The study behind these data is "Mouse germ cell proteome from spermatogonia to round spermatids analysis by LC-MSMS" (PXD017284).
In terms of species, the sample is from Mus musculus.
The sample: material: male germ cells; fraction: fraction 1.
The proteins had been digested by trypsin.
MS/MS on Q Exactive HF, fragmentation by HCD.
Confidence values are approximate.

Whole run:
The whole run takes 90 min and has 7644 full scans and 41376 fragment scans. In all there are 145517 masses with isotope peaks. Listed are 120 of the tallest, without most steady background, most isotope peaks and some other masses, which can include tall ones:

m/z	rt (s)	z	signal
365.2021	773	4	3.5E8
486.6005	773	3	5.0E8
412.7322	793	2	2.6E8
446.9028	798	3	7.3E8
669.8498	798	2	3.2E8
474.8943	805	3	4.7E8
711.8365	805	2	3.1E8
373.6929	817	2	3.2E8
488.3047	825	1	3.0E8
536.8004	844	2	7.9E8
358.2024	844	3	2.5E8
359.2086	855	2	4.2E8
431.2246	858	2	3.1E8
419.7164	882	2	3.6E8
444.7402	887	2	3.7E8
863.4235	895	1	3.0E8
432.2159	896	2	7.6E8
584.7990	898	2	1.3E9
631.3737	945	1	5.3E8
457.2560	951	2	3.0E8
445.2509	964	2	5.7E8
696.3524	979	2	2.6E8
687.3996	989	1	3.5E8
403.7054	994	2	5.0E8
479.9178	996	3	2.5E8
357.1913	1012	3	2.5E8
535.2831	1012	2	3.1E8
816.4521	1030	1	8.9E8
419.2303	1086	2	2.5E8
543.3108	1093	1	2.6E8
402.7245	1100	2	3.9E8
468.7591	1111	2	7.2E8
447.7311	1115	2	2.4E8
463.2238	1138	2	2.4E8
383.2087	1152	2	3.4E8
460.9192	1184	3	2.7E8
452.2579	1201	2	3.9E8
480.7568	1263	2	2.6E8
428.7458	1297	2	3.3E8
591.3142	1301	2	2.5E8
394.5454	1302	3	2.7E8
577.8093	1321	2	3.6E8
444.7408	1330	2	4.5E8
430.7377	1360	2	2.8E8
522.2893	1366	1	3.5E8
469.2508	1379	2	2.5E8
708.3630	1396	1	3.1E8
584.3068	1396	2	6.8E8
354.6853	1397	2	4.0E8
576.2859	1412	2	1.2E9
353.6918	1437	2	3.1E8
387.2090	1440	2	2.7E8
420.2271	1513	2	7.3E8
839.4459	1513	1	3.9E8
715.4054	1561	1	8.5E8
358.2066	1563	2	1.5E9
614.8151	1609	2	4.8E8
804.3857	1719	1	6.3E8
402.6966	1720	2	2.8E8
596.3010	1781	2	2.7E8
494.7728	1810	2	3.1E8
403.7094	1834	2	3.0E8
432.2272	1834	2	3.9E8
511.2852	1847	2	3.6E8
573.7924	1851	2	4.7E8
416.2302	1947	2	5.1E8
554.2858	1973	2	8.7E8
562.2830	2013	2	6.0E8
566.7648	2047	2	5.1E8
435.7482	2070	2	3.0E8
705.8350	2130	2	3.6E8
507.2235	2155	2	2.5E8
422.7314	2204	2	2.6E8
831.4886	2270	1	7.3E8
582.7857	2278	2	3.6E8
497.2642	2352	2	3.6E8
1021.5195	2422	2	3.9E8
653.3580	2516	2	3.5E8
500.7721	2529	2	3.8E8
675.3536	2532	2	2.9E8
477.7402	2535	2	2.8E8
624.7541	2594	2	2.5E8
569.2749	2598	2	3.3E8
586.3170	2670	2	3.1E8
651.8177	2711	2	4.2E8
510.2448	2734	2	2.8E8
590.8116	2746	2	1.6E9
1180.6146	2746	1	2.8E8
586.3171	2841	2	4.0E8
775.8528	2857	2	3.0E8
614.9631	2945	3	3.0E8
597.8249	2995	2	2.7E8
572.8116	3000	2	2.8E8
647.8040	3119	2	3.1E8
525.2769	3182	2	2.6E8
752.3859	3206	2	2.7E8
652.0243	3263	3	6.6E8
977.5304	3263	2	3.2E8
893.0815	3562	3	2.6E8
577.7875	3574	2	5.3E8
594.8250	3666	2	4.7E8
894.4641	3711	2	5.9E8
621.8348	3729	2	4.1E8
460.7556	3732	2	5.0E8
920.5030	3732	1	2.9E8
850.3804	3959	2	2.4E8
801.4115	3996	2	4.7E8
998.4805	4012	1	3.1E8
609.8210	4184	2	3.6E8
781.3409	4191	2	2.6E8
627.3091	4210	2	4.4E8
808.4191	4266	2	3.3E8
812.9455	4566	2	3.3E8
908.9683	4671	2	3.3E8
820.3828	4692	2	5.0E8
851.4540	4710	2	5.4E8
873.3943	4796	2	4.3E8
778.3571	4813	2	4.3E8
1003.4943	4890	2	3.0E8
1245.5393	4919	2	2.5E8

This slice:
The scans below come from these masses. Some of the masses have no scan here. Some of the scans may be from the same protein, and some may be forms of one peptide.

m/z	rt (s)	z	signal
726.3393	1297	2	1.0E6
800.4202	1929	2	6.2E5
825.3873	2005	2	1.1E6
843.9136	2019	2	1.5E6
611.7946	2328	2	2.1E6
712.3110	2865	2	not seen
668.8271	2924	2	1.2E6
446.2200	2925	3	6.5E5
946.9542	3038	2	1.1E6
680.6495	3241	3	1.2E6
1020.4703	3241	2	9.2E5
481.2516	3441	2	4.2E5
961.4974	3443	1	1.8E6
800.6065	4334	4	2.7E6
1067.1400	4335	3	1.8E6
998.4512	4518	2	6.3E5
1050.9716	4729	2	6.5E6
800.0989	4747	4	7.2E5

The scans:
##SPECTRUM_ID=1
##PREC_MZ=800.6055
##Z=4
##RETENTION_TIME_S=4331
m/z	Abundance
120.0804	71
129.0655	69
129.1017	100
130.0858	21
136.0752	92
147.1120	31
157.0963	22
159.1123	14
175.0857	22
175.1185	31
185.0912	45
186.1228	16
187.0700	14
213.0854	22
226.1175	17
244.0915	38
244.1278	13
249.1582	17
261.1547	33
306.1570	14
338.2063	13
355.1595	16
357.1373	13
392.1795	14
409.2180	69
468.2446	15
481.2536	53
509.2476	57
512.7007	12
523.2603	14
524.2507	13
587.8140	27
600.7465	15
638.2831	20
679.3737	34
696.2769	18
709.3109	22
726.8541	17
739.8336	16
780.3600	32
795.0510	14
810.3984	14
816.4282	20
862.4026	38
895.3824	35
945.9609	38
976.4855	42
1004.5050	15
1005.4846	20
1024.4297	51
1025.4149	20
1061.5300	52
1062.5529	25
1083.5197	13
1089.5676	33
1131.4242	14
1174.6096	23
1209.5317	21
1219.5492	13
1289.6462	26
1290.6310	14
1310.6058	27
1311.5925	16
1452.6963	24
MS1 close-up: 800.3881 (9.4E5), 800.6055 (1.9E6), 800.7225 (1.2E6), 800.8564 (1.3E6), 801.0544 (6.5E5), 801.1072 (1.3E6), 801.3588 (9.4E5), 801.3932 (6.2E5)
Candidate: GADPSGDSEGHEQGFYLYDLGSTHGTFLNK [90%]
Ion assignments: 129.10 (y1-H2O), 136.08 (imm Y), 120.08 (imm F), 129.07 (b2), 1061.53 (y10), 244.09 (b3), 679.37 (y6), 261.15 (y2), 147.11 (y1), 587.81 (y11²⁺), 1289.65 (y12), 1452.70 (y13), 1174.61 (y11), 130.09 (y1-NH3), 816.43 (y7), 726.85 (y13²⁺), 739.83 (y27⁴⁺), 1004.51 (y9), 392.18 (int(LYD)), 357.14 (int(DPSG)), 244.13 (y2-NH3)

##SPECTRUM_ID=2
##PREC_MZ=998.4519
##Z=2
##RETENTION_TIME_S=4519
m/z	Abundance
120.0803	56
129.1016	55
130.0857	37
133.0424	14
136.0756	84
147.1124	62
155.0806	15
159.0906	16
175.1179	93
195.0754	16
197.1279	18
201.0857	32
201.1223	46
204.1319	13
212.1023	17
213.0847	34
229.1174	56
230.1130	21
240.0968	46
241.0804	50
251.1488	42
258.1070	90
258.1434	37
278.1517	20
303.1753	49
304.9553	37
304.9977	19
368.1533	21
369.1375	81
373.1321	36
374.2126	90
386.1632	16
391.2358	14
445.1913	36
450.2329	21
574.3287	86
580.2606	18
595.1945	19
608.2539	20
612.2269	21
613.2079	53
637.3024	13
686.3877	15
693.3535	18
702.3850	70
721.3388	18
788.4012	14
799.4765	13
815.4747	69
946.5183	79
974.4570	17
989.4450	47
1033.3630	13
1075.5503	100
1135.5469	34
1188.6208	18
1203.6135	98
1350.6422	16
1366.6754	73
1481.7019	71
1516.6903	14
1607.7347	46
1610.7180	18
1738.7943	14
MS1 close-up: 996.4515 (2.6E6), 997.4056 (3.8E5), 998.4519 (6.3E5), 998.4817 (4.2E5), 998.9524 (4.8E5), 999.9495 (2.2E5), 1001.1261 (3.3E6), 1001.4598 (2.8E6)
Candidate: QEQEDYQEMLQSLAQR [99%]
Ion assignments: 1075.55 (y9), 1203.61 (y10), 175.12 (y1), 258.11 (b2), 374.21 (y3), 574.33 (y5), 136.08 (imm Y), 369.14 (b3-NH3), 946.52 (y8), 1366.68 (y11), 1481.70 (y12), 702.39 (y6), 815.47 (y7), 613.21 (b5-NH3), 241.08 (b2-NH3), 303.18 (y2), 989.45 (precursor-H2O²⁺), 201.12 (int(SL)), 240.10 (b2-H2O), 373.13 (int(QED)), 368.15 (b3-H2O), 612.23 (b5-H2O), 230.11 (a2), 386.16 (b3), 1738.79 (y14), 1033.36 (b8-NH3)

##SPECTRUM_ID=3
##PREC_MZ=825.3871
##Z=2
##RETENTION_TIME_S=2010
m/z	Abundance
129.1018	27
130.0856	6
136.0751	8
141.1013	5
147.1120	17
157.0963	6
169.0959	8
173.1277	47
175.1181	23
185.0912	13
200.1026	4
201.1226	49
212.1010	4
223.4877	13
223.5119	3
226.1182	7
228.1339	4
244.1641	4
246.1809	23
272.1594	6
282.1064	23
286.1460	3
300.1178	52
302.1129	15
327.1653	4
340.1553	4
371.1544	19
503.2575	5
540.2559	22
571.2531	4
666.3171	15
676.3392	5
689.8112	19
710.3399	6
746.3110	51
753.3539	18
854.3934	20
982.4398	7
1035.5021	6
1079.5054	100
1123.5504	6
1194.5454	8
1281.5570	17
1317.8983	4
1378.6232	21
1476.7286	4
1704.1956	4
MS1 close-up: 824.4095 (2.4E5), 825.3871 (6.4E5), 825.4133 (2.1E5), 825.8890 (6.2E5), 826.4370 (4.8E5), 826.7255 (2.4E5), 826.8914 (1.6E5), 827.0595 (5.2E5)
Candidate: SLAPSDPQTSYAQER [99%]
Ion assignments: 1079.51 (y9), 300.12 (int(PSD)), 201.12 (b2), 173.13 (a2), 175.12 (y1), 282.11 (int(PSD-H2O)), 540.26 (y9²⁺), 1378.62 (y12), 854.39 (y7), 689.81 (y12²⁺), 371.15 (int(APSD)), 753.35 (y6), 1281.56 (y11), 666.32 (y5), 185.09 (int(PS)), 169.10 (int(AP)), 136.08 (imm Y), 1194.55 (y10), 226.12 (int(PQ)), 982.44 (y8), 272.16 (b3), 157.10 (int(PS-CO)), 141.10 (int(AP-CO)), 503.26 (y4), 244.16 (a3), 200.10 (int(AQ)), 327.17 (int(PQT)), 286.15 (y2-H2O)

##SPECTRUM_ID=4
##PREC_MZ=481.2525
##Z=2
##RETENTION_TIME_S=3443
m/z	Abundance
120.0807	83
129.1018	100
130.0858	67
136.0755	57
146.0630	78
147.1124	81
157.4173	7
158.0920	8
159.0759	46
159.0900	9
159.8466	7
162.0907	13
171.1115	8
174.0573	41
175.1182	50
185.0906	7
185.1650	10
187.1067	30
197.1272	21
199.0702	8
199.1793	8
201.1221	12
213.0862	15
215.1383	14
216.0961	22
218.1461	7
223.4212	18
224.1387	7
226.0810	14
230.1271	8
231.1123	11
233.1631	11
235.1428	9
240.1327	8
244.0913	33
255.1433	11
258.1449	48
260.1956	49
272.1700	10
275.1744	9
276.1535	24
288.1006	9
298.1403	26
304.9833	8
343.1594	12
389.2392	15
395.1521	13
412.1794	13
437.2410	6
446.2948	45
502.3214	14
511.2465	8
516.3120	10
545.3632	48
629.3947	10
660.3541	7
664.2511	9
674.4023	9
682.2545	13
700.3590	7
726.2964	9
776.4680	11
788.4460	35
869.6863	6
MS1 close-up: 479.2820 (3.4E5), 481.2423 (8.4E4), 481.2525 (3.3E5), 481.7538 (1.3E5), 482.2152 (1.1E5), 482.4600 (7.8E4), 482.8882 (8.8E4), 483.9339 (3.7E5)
Candidate: (+42.01)-MNEVSVIK [99%]
Ion assignments: 129.10 (y1-H2O), 147.11 (y1), 146.06 (a1), 130.09 (y1-NH3), 260.20 (y2), 545.36 (y5), 446.29 (y4), 174.06 (b1), 788.45 (y7), 215.14 (y4-NH3²⁺), 343.16 (int(NEV)), 288.10 (b2), 674.40 (y6)

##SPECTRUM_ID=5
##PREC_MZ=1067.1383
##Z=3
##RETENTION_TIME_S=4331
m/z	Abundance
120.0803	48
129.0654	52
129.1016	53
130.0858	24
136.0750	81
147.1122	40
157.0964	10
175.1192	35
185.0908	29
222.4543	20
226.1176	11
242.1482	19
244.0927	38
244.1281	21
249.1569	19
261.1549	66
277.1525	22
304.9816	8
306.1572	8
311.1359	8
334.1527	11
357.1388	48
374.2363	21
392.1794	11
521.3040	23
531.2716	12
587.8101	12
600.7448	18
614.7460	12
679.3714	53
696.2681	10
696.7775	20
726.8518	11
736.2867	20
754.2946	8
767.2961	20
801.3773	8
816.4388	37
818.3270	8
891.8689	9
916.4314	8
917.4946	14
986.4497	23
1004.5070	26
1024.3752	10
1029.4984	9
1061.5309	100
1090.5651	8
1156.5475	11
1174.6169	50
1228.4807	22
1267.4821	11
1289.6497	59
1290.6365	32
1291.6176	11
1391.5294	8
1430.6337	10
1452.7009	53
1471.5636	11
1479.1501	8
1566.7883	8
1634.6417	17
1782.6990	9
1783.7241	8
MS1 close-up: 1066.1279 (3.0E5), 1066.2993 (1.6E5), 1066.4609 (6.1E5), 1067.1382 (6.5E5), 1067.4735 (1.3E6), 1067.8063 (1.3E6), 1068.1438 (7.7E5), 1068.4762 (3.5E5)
The same neutral mass as scan 1, in a different charge state and at about the same time. Recurring here: that scan's y7, y9, y10, y11, y11²⁺, y12, y13 and y13²⁺.
Candidate: GADPSGDSEGHEQGFYLYDLGSTHGTFLNK [99%]
Ion assignments: 1061.53 (y10), 136.08 (imm Y), 261.15 (y2), 1289.65 (y12), 129.10 (y1-H2O), 679.37 (y6), 1452.70 (y13), 129.07 (b2), 1174.62 (y11), 357.14 (int(DPSG)), 120.08 (imm F), 147.11 (y1), 244.09 (b3), 816.44 (y7), 185.09 (int(PS)), 1004.51 (y9), 130.09 (y1-NH3), 521.30 (y4), 277.15 (int(YL)), 374.24 (y3), 244.13 (y2-NH3), 736.29 (b15²⁺), 249.16 (int(YL-CO)), 1634.64 (b16), 917.49 (y8), 531.27 (y10²⁺), 587.81 (y11²⁺), 1291.62 (y23-H2O²⁺), 1471.56 (b15), 726.85 (y13²⁺), 1267.48 (b13), 392.18 (int(LYD)), 157.10 (int(PS-CO)), 311.14 (int(FY))

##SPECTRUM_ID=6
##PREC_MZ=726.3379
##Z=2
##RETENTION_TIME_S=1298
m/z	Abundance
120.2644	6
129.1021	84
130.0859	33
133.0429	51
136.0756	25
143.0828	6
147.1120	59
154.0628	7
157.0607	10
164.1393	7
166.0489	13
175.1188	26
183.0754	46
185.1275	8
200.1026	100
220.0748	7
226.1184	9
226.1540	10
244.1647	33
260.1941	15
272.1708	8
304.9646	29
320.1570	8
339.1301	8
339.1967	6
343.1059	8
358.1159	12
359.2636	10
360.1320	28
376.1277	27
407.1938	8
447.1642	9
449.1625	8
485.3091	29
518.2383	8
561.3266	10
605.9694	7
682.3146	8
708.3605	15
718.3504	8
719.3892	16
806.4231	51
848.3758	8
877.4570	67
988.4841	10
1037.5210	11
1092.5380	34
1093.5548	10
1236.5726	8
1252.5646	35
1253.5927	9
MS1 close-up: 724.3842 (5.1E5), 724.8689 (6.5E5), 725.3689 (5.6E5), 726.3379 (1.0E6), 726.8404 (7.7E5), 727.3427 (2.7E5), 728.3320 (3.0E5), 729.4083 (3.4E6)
Candidate: AQC(+57.02)SQASGTSDLVK [99%]
Ion assignments: 200.10 (b2), 129.10 (y1-H2O), 877.46 (y9), 147.11 (y1), 806.42 (y8), 133.04 (imm C(cam)), 183.08 (b2-NH3), 1252.56 (y12), 1092.54 (y11), 130.09 (y1-NH3), 360.13 (b3), 376.13 (int(QC(+57.02)S)), 719.39 (y7), 358.12 (int(QC(+57.02)S-H2O)), 359.26 (y3), 988.48 (y10-NH3), 561.33 (y5), 447.16 (b4), 343.11 (b3-NH3), 682.31 (y13-NH3²⁺)

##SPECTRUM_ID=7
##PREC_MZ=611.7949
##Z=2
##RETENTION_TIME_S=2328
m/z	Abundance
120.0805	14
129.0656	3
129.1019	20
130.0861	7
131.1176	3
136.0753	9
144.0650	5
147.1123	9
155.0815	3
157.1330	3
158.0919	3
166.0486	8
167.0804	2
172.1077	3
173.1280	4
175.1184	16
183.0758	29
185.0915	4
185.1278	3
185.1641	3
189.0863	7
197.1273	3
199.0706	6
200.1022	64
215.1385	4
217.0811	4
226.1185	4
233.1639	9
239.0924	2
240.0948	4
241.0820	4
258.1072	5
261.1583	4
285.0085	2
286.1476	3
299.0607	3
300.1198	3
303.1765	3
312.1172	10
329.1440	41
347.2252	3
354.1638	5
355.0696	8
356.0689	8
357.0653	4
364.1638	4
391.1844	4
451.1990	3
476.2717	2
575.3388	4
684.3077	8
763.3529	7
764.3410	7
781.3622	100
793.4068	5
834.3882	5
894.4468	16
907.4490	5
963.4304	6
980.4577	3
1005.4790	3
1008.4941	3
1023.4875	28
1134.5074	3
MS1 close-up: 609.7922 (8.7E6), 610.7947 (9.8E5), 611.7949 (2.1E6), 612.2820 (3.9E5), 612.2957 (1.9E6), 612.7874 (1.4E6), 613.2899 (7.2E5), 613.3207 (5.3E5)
Candidate: AQELPSMYQR [99%]
Ion assignments: 781.36 (y6), 200.10 (b2), 329.14 (b3), 183.08 (b2-NH3), 1023.49 (y8), 894.45 (y7), 175.12 (y1), 312.12 (b3-NH3), 136.08 (imm Y), 684.31 (y5), 764.34 (y6-NH3), 763.35 (y6-H2O), 258.11 (int(QE)), 391.18 (y6²⁺), 240.09 (int(QE-H2O)), 185.09 (int(PS)), 286.15 (y2-NH3), 172.11 (a2), 1005.48 (y8-H2O), 303.18 (y2), 158.09 (y1-NH3), 167.08 (int(PS-H2O))

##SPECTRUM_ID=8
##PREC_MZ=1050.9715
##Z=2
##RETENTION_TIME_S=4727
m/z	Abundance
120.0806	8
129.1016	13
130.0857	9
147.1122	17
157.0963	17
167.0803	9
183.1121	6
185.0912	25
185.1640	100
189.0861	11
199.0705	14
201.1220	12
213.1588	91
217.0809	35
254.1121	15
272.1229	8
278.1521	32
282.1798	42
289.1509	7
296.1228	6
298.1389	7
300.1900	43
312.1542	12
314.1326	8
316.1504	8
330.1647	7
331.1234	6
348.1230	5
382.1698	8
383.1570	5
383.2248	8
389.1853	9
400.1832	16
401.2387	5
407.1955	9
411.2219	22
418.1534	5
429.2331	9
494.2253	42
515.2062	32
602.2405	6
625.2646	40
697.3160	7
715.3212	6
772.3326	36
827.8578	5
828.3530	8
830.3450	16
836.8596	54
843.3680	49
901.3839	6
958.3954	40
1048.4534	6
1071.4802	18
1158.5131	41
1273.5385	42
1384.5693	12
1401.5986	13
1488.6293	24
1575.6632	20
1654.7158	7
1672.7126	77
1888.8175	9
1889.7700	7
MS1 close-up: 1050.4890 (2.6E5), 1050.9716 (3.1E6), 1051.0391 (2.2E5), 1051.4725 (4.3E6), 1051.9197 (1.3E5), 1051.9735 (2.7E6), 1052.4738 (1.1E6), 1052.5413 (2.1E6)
Candidate: VLSEPSSQDSLDAFMSEMK [99%]
Ion assignments: 185.16 (a2), 213.16 (b2), 1672.71 (y15), 836.86 (y15²⁺), 843.37 (y7), 300.19 (b3), 282.18 (b3-H2O), 1273.54 (y11), 494.23 (y4), 1158.51 (y10), 958.40 (y8), 625.26 (y5), 772.33 (y6), 217.08 (int(SE)), 278.15 (y2), 515.21 (int(PSSQD)), 185.09 (int(PS)), 1488.63 (y13), 411.22 (b4-H2O), 1575.66 (y14), 1071.48 (y9), 147.11 (y1), 157.10 (int(PS-CO)), 400.18 (int(PSSQ)), 254.11 (int(PSS-H2O)), 199.07 (int(SE-H2O)), 129.10 (y1-H2O), 1401.60 (y12), 312.15 (int(LSE-H2O)), 201.12 (int(LS)), 1384.57 (y12-NH3), 189.09 (int(SE-CO)), 407.20 (y3), 429.23 (b4), 167.08 (int(PS-H2O)), 130.09 (y1-NH3), 389.19 (y3-H2O), 314.13 (int(SEP)), 828.35 (y15-NH3²⁺), 272.12 (int(PSS)), 120.08 (imm F), 316.15 (int(DSL)), 298.14 (int(DSL-H2O)), 1654.72 (y15-H2O), 330.16 (int(LSE)), 331.12 (int(SQD)), 901.38 (y16²⁺), 602.24 (int(PSSQDS)), 183.11 (int(LS-H2O)), 296.12 (int(SEP-H2O)), 827.86 (y15-H2O²⁺), 418.15 (int(SSQD)), 401.24 (a4), 348.12 (int(MSE))

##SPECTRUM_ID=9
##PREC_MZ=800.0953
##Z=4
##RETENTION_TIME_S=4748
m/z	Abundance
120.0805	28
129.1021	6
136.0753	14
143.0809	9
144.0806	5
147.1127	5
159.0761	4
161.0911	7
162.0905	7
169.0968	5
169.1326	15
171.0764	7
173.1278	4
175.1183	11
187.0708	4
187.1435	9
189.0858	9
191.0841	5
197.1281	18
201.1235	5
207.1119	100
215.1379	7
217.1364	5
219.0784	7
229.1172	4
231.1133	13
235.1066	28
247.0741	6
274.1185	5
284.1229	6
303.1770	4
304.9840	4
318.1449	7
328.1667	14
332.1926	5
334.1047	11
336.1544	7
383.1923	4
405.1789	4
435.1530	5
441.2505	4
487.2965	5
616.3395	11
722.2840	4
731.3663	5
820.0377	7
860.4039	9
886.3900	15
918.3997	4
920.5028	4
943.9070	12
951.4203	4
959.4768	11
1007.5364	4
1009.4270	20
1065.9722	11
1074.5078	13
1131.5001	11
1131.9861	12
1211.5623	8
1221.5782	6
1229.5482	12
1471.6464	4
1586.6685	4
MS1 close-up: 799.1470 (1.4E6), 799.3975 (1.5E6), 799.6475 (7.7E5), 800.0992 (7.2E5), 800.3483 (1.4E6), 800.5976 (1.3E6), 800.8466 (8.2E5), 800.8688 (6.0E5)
Candidate: SFTSMDAPVMIMN(+0.98)GKDEMHDVEDELAQR [99%]
Ion assignments: 207.11 (a2), 120.08 (imm F), 235.11 (b2), 1009.43 (y17²⁺), 197.13 (int(PV)), 169.13 (int(PV-CO)), 886.39 (y15²⁺), 328.17 (int(PVM)), 1074.51 (y9), 231.11 (int(VM)), 1229.55 (y21²⁺), 943.91 (y16²⁺), 334.10 (int(SMD)), 175.12 (y1), 616.34 (y5), 959.48 (y8), 1131.50 (y19²⁺), 1065.97 (y18²⁺), 860.40 (y7), 189.09 (int(TS)), 1211.56 (y10), 336.15 (b3), 219.08 (int(SM)), 820.04 (y21³⁺), 171.08 (int(TS-H2O)), 318.14 (b3-H2O), 161.09 (int(TS-CO)), 284.12 (int(DAP)), 247.07 (int(MD)), 191.08 (int(SM-CO)), 731.37 (y6), 487.30 (y4), 201.12 (int(VE-CO)), 435.15 (int(TSMD)), 169.10 (int(AP)), 441.25 (int(PVMI)), 229.12 (int(VE)), 383.19 (int(DAPV)), 159.08 (int(DA-CO)), 1586.67 (y13), 722.28 (b7-H2O), 303.18 (y2), 187.07 (int(DA)), 405.18 (b4-H2O), 1471.65 (y12), 918.40 (b9-H2O)

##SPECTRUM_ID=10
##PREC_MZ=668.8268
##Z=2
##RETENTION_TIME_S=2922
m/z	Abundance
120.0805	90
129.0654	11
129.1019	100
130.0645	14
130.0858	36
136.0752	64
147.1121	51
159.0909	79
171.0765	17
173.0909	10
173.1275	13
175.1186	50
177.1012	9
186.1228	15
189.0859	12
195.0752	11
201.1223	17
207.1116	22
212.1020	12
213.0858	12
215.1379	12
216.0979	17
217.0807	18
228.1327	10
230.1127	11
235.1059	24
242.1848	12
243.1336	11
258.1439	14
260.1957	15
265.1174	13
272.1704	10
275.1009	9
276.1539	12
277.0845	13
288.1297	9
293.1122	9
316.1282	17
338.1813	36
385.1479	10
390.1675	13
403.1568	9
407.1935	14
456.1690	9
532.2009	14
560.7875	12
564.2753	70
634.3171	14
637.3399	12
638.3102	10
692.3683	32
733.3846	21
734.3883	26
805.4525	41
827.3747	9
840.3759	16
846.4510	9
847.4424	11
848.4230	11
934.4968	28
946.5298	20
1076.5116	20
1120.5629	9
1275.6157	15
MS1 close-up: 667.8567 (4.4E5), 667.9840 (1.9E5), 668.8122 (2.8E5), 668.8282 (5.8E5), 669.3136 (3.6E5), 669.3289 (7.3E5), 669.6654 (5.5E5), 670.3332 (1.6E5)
Candidate: N(+0.98)TWELKPEYR [98%]
Ion assignments: 159.09 (imm W), 564.28 (y4), 136.08 (imm Y), 175.12 (y1), 805.45 (y6), 338.18 (y2), 692.37 (y5), 934.50 (y7), 217.08 (b2), 532.20 (b4), 560.79 (y8²⁺), 189.09 (a2), 385.15 (b3-H2O), 403.16 (b3), 1120.56 (y8)

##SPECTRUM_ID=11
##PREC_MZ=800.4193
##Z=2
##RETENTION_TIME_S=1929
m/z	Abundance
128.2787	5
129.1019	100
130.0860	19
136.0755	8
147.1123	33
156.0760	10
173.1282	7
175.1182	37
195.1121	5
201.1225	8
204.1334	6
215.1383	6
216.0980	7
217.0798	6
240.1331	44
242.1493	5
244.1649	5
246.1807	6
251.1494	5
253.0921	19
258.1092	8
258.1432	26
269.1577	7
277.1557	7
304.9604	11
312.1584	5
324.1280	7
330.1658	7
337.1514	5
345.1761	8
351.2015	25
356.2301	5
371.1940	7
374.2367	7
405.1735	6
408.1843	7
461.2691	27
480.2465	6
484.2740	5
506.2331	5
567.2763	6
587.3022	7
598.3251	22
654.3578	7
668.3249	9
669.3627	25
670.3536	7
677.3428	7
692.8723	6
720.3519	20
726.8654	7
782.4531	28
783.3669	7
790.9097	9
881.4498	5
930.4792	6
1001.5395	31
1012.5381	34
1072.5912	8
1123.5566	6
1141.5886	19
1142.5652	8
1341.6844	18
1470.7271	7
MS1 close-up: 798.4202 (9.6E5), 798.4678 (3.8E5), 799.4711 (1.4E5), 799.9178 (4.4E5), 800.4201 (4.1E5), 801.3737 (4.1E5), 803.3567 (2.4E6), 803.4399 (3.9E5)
Candidate: KESLETEIAHSQVK at M+1 [99%]
Ion assignments: 129.10 (y1-H2O), 240.13 (b2-H2O), 1012.54 (y9), 147.11 (y1), 782.45 (y7), 461.27 (y4), 258.14 (b2), 669.36 (y6), 598.33 (y5), 130.09 (y1-NH3), 1141.59 (y10), 1341.68 (y12), 668.32 (b12-H2O²⁺), 790.91 (precursor-H2O²⁺), 345.18 (b3), 201.12 (int(SL)), 173.13 (int(SL-CO)), 587.30 (b5), 677.34 (b12²⁺), 374.24 (y3), 216.10 (int(SQ)), 726.87 (b13²⁺), 670.35 (b6-H2O), 1470.73 (y13), 330.17 (int(ESL)), 246.18 (y2), 1123.56 (y10-H2O), 217.08 (int(ES)), 930.48 (b8), 356.23 (y3-H2O)

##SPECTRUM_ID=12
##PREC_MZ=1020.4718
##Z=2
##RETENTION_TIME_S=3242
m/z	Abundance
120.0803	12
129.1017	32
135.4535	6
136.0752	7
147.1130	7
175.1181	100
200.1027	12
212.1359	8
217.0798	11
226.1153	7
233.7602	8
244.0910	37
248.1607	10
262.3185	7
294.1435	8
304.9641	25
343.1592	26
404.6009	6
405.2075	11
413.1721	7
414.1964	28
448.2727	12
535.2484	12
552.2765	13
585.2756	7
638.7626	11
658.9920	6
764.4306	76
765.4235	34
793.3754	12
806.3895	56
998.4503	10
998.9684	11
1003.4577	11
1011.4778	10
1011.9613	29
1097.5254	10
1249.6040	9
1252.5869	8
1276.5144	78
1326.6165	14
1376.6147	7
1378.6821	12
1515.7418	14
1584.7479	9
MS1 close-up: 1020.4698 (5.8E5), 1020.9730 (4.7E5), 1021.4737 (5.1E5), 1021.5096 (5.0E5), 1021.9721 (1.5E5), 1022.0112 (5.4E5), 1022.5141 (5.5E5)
Candidate: AQNDRETQSMDVIFTER [99%]
Ion assignments: 175.12 (y1), 1276.51 (b11), 764.43 (y6), 806.39 (y13²⁺), 1011.96 (precursor-NH3²⁺), 1326.62 (y11), 552.28 (y4), 200.10 (b2), 535.25 (y4-NH3), 120.08 (imm F), 405.21 (y3), 638.76 (b11²⁺), 1011.48 (precursor-H2O²⁺), 1097.53 (y9), 585.28 (b5)

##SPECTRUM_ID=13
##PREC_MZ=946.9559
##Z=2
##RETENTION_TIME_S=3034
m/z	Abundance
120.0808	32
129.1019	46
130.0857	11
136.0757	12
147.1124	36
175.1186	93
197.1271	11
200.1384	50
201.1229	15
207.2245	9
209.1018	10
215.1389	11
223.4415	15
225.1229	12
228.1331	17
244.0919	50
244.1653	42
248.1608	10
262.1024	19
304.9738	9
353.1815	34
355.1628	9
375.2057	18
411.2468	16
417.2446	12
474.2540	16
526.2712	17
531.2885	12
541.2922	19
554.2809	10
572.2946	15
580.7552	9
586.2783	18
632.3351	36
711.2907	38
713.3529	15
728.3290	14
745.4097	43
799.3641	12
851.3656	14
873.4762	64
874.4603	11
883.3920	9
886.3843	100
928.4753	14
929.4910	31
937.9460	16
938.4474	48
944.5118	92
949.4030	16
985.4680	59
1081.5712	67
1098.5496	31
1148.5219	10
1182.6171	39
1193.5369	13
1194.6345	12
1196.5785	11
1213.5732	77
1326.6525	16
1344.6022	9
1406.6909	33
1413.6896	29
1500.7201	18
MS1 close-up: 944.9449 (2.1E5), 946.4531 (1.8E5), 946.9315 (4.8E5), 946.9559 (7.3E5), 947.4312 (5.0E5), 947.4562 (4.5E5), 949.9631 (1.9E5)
Candidate: (-17.03)-QLQDNETHAQLTNLER [99%]
Ion assignments: 175.12 (y1), 944.51 (y8), 1081.57 (y9), 873.48 (y7), 938.45 (precursor-NH3²⁺), 745.41 (y6), 1182.62 (y10), 711.29 (b6), 632.34 (y5), 353.18 (b3), 541.29 (y9²⁺), 937.95 (precursor-H2O²⁺), 949.40 (b8), 713.35 (y12²⁺), 531.29 (y4), 225.12 (b2), 417.24 (y3), 197.13 (a2), 1344.60 (b12-H2O)
Apparently also in the isolation window: SSSMSSIDLVSASDDVHR, 2+, precursor 946.93. Ions: 262.10 (b3), 411.25 (y3), 526.27 (y4), 728.33 (y6), 799.36 (y7), 985.47 (y9), 1098.55 (y10), 1213.57 (y11), 1413.69 (y13), 1500.72 (y14)

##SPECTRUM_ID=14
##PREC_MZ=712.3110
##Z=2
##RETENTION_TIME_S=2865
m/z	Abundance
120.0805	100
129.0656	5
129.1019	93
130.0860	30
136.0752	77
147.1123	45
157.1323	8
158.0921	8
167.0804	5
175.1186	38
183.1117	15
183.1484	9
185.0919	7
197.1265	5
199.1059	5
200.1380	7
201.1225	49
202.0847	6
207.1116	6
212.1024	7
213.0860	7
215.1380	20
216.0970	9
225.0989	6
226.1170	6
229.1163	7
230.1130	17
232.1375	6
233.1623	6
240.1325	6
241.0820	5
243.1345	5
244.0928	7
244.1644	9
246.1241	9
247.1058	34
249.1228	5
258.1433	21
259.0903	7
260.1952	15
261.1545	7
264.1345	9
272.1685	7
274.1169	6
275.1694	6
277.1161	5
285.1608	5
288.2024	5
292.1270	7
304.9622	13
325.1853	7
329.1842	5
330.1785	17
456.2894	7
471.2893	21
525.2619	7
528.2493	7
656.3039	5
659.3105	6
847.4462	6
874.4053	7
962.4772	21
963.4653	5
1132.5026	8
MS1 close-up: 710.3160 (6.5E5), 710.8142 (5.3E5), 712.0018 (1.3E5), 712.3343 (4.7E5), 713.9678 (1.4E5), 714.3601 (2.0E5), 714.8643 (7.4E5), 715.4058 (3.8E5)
Candidate: QYEEFAMSYQK [99%]
Ion assignments: 120.08 (imm F), 129.10 (y1-H2O), 136.08 (imm Y), 147.11 (y1), 130.09 (y1-NH3), 258.14 (y2-NH3), 264.13 (a2), 1132.50 (y9), 525.26 (y4), 292.13 (b2), 874.41 (y7), 274.12 (b2-H2O), 275.17 (y2), 656.30 (y5)

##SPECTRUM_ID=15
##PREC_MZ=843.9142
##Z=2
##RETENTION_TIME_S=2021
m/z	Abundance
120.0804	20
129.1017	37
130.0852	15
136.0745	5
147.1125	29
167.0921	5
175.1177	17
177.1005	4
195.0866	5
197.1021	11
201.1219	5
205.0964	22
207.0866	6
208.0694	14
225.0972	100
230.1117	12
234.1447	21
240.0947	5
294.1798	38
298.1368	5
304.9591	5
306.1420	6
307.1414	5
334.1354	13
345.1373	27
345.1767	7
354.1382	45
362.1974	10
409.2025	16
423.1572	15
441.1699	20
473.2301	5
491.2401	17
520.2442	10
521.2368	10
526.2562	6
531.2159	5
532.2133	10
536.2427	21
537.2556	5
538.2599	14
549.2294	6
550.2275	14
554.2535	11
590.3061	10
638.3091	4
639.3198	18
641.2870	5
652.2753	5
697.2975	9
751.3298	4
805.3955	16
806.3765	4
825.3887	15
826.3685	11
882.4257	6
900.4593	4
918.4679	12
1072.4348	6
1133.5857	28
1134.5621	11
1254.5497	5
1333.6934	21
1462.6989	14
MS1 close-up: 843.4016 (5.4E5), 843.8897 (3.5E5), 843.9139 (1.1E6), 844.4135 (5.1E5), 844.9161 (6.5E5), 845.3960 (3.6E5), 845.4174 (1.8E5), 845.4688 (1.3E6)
Candidate: SHESISQLSQVEQSK [99%]
Ion assignments: 225.10 (b2), 354.14 (b3), 129.10 (y1-H2O), 147.11 (y1), 1133.59 (y10), 345.14 (int(EQS)), 536.24 (b5-H2O), 234.14 (y2), 1333.69 (y12), 441.17 (b4), 491.24 (y4), 805.40 (y7), 130.09 (y1-NH3), 423.16 (b4-H2O), 918.47 (y8), 554.25 (b5), 197.10 (a2), 362.20 (y3), 590.31 (y5), 345.18 (y3-NH3), 526.26 (a5), 207.09 (b2-H2O), 882.43 (b8), 201.12 (int(SI)), 473.23 (y4-H2O), 641.29 (b6), 751.33 (b7-H2O), 900.46 (y8-H2O)

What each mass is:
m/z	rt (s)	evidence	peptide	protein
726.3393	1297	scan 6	AQC(+57.02)SQASGTSDLVK	Cwf19l2
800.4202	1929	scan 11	KESLETEIAHSQVK at M+1	Ift74
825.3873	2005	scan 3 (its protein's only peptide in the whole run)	SLAPSDPQTSYAQER	Peg3 (rests on one peptide)
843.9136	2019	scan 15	SHESISQLSQVEQSK	Slc4a1ap
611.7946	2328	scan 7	AQELPSMYQR	Phb2
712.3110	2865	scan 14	QYEEFAMSYQK	Upf2
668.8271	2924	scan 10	N(+0.98)TWELKPEYR	Gtf2f2
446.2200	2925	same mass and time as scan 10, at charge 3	N(+0.98)TWELKPEYR	Gtf2f2
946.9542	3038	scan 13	(-17.03)-QLQDNETHAQLTNLER	Ift74
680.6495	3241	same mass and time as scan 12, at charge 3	AQNDRETQSMDVIFTER	Ift74
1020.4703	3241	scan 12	AQNDRETQSMDVIFTER	Ift74
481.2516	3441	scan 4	(+42.01)-MNEVSVIK	Akt2
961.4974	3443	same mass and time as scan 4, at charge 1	(+42.01)-MNEVSVIK	Akt2
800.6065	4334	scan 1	GADPSGDSEGHEQGFYLYDLGSTHGTFLNK	Slc4a1ap
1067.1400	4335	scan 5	GADPSGDSEGHEQGFYLYDLGSTHGTFLNK	Slc4a1ap
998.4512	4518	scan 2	QEQEDYQEMLQSLAQR	Upf2
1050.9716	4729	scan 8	VLSEPSSQDSLDAFMSEMK	Slc4a1ap
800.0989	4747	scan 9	SFTSMDAPVMIMN(+0.98)GKDEMHDVEDELAQR	Add3

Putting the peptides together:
- Scans 1, 5, 8 and 15: 3 peptides of Solute carrier family 4 (anion exchanger), member 1, adaptor protein (Slc4a1ap, E9PX68). These scans cover residues 163-192, 472-490 and 651-665 of its 744 residues.
- Scans 2 and 14: 2 peptides of Regulator of nonsense transcripts 2 (Upf2, A2AT37). These scans cover residues 397-407 and 1220-1235 of its 1269 residues.
- Scans 11, 12 and 13: 3 peptides of Intraflagellar transport protein 74 homolog (Ift74, Q8BKE9). These scans cover residues 178-194, 258-271 and 532-547 of its 600 residues.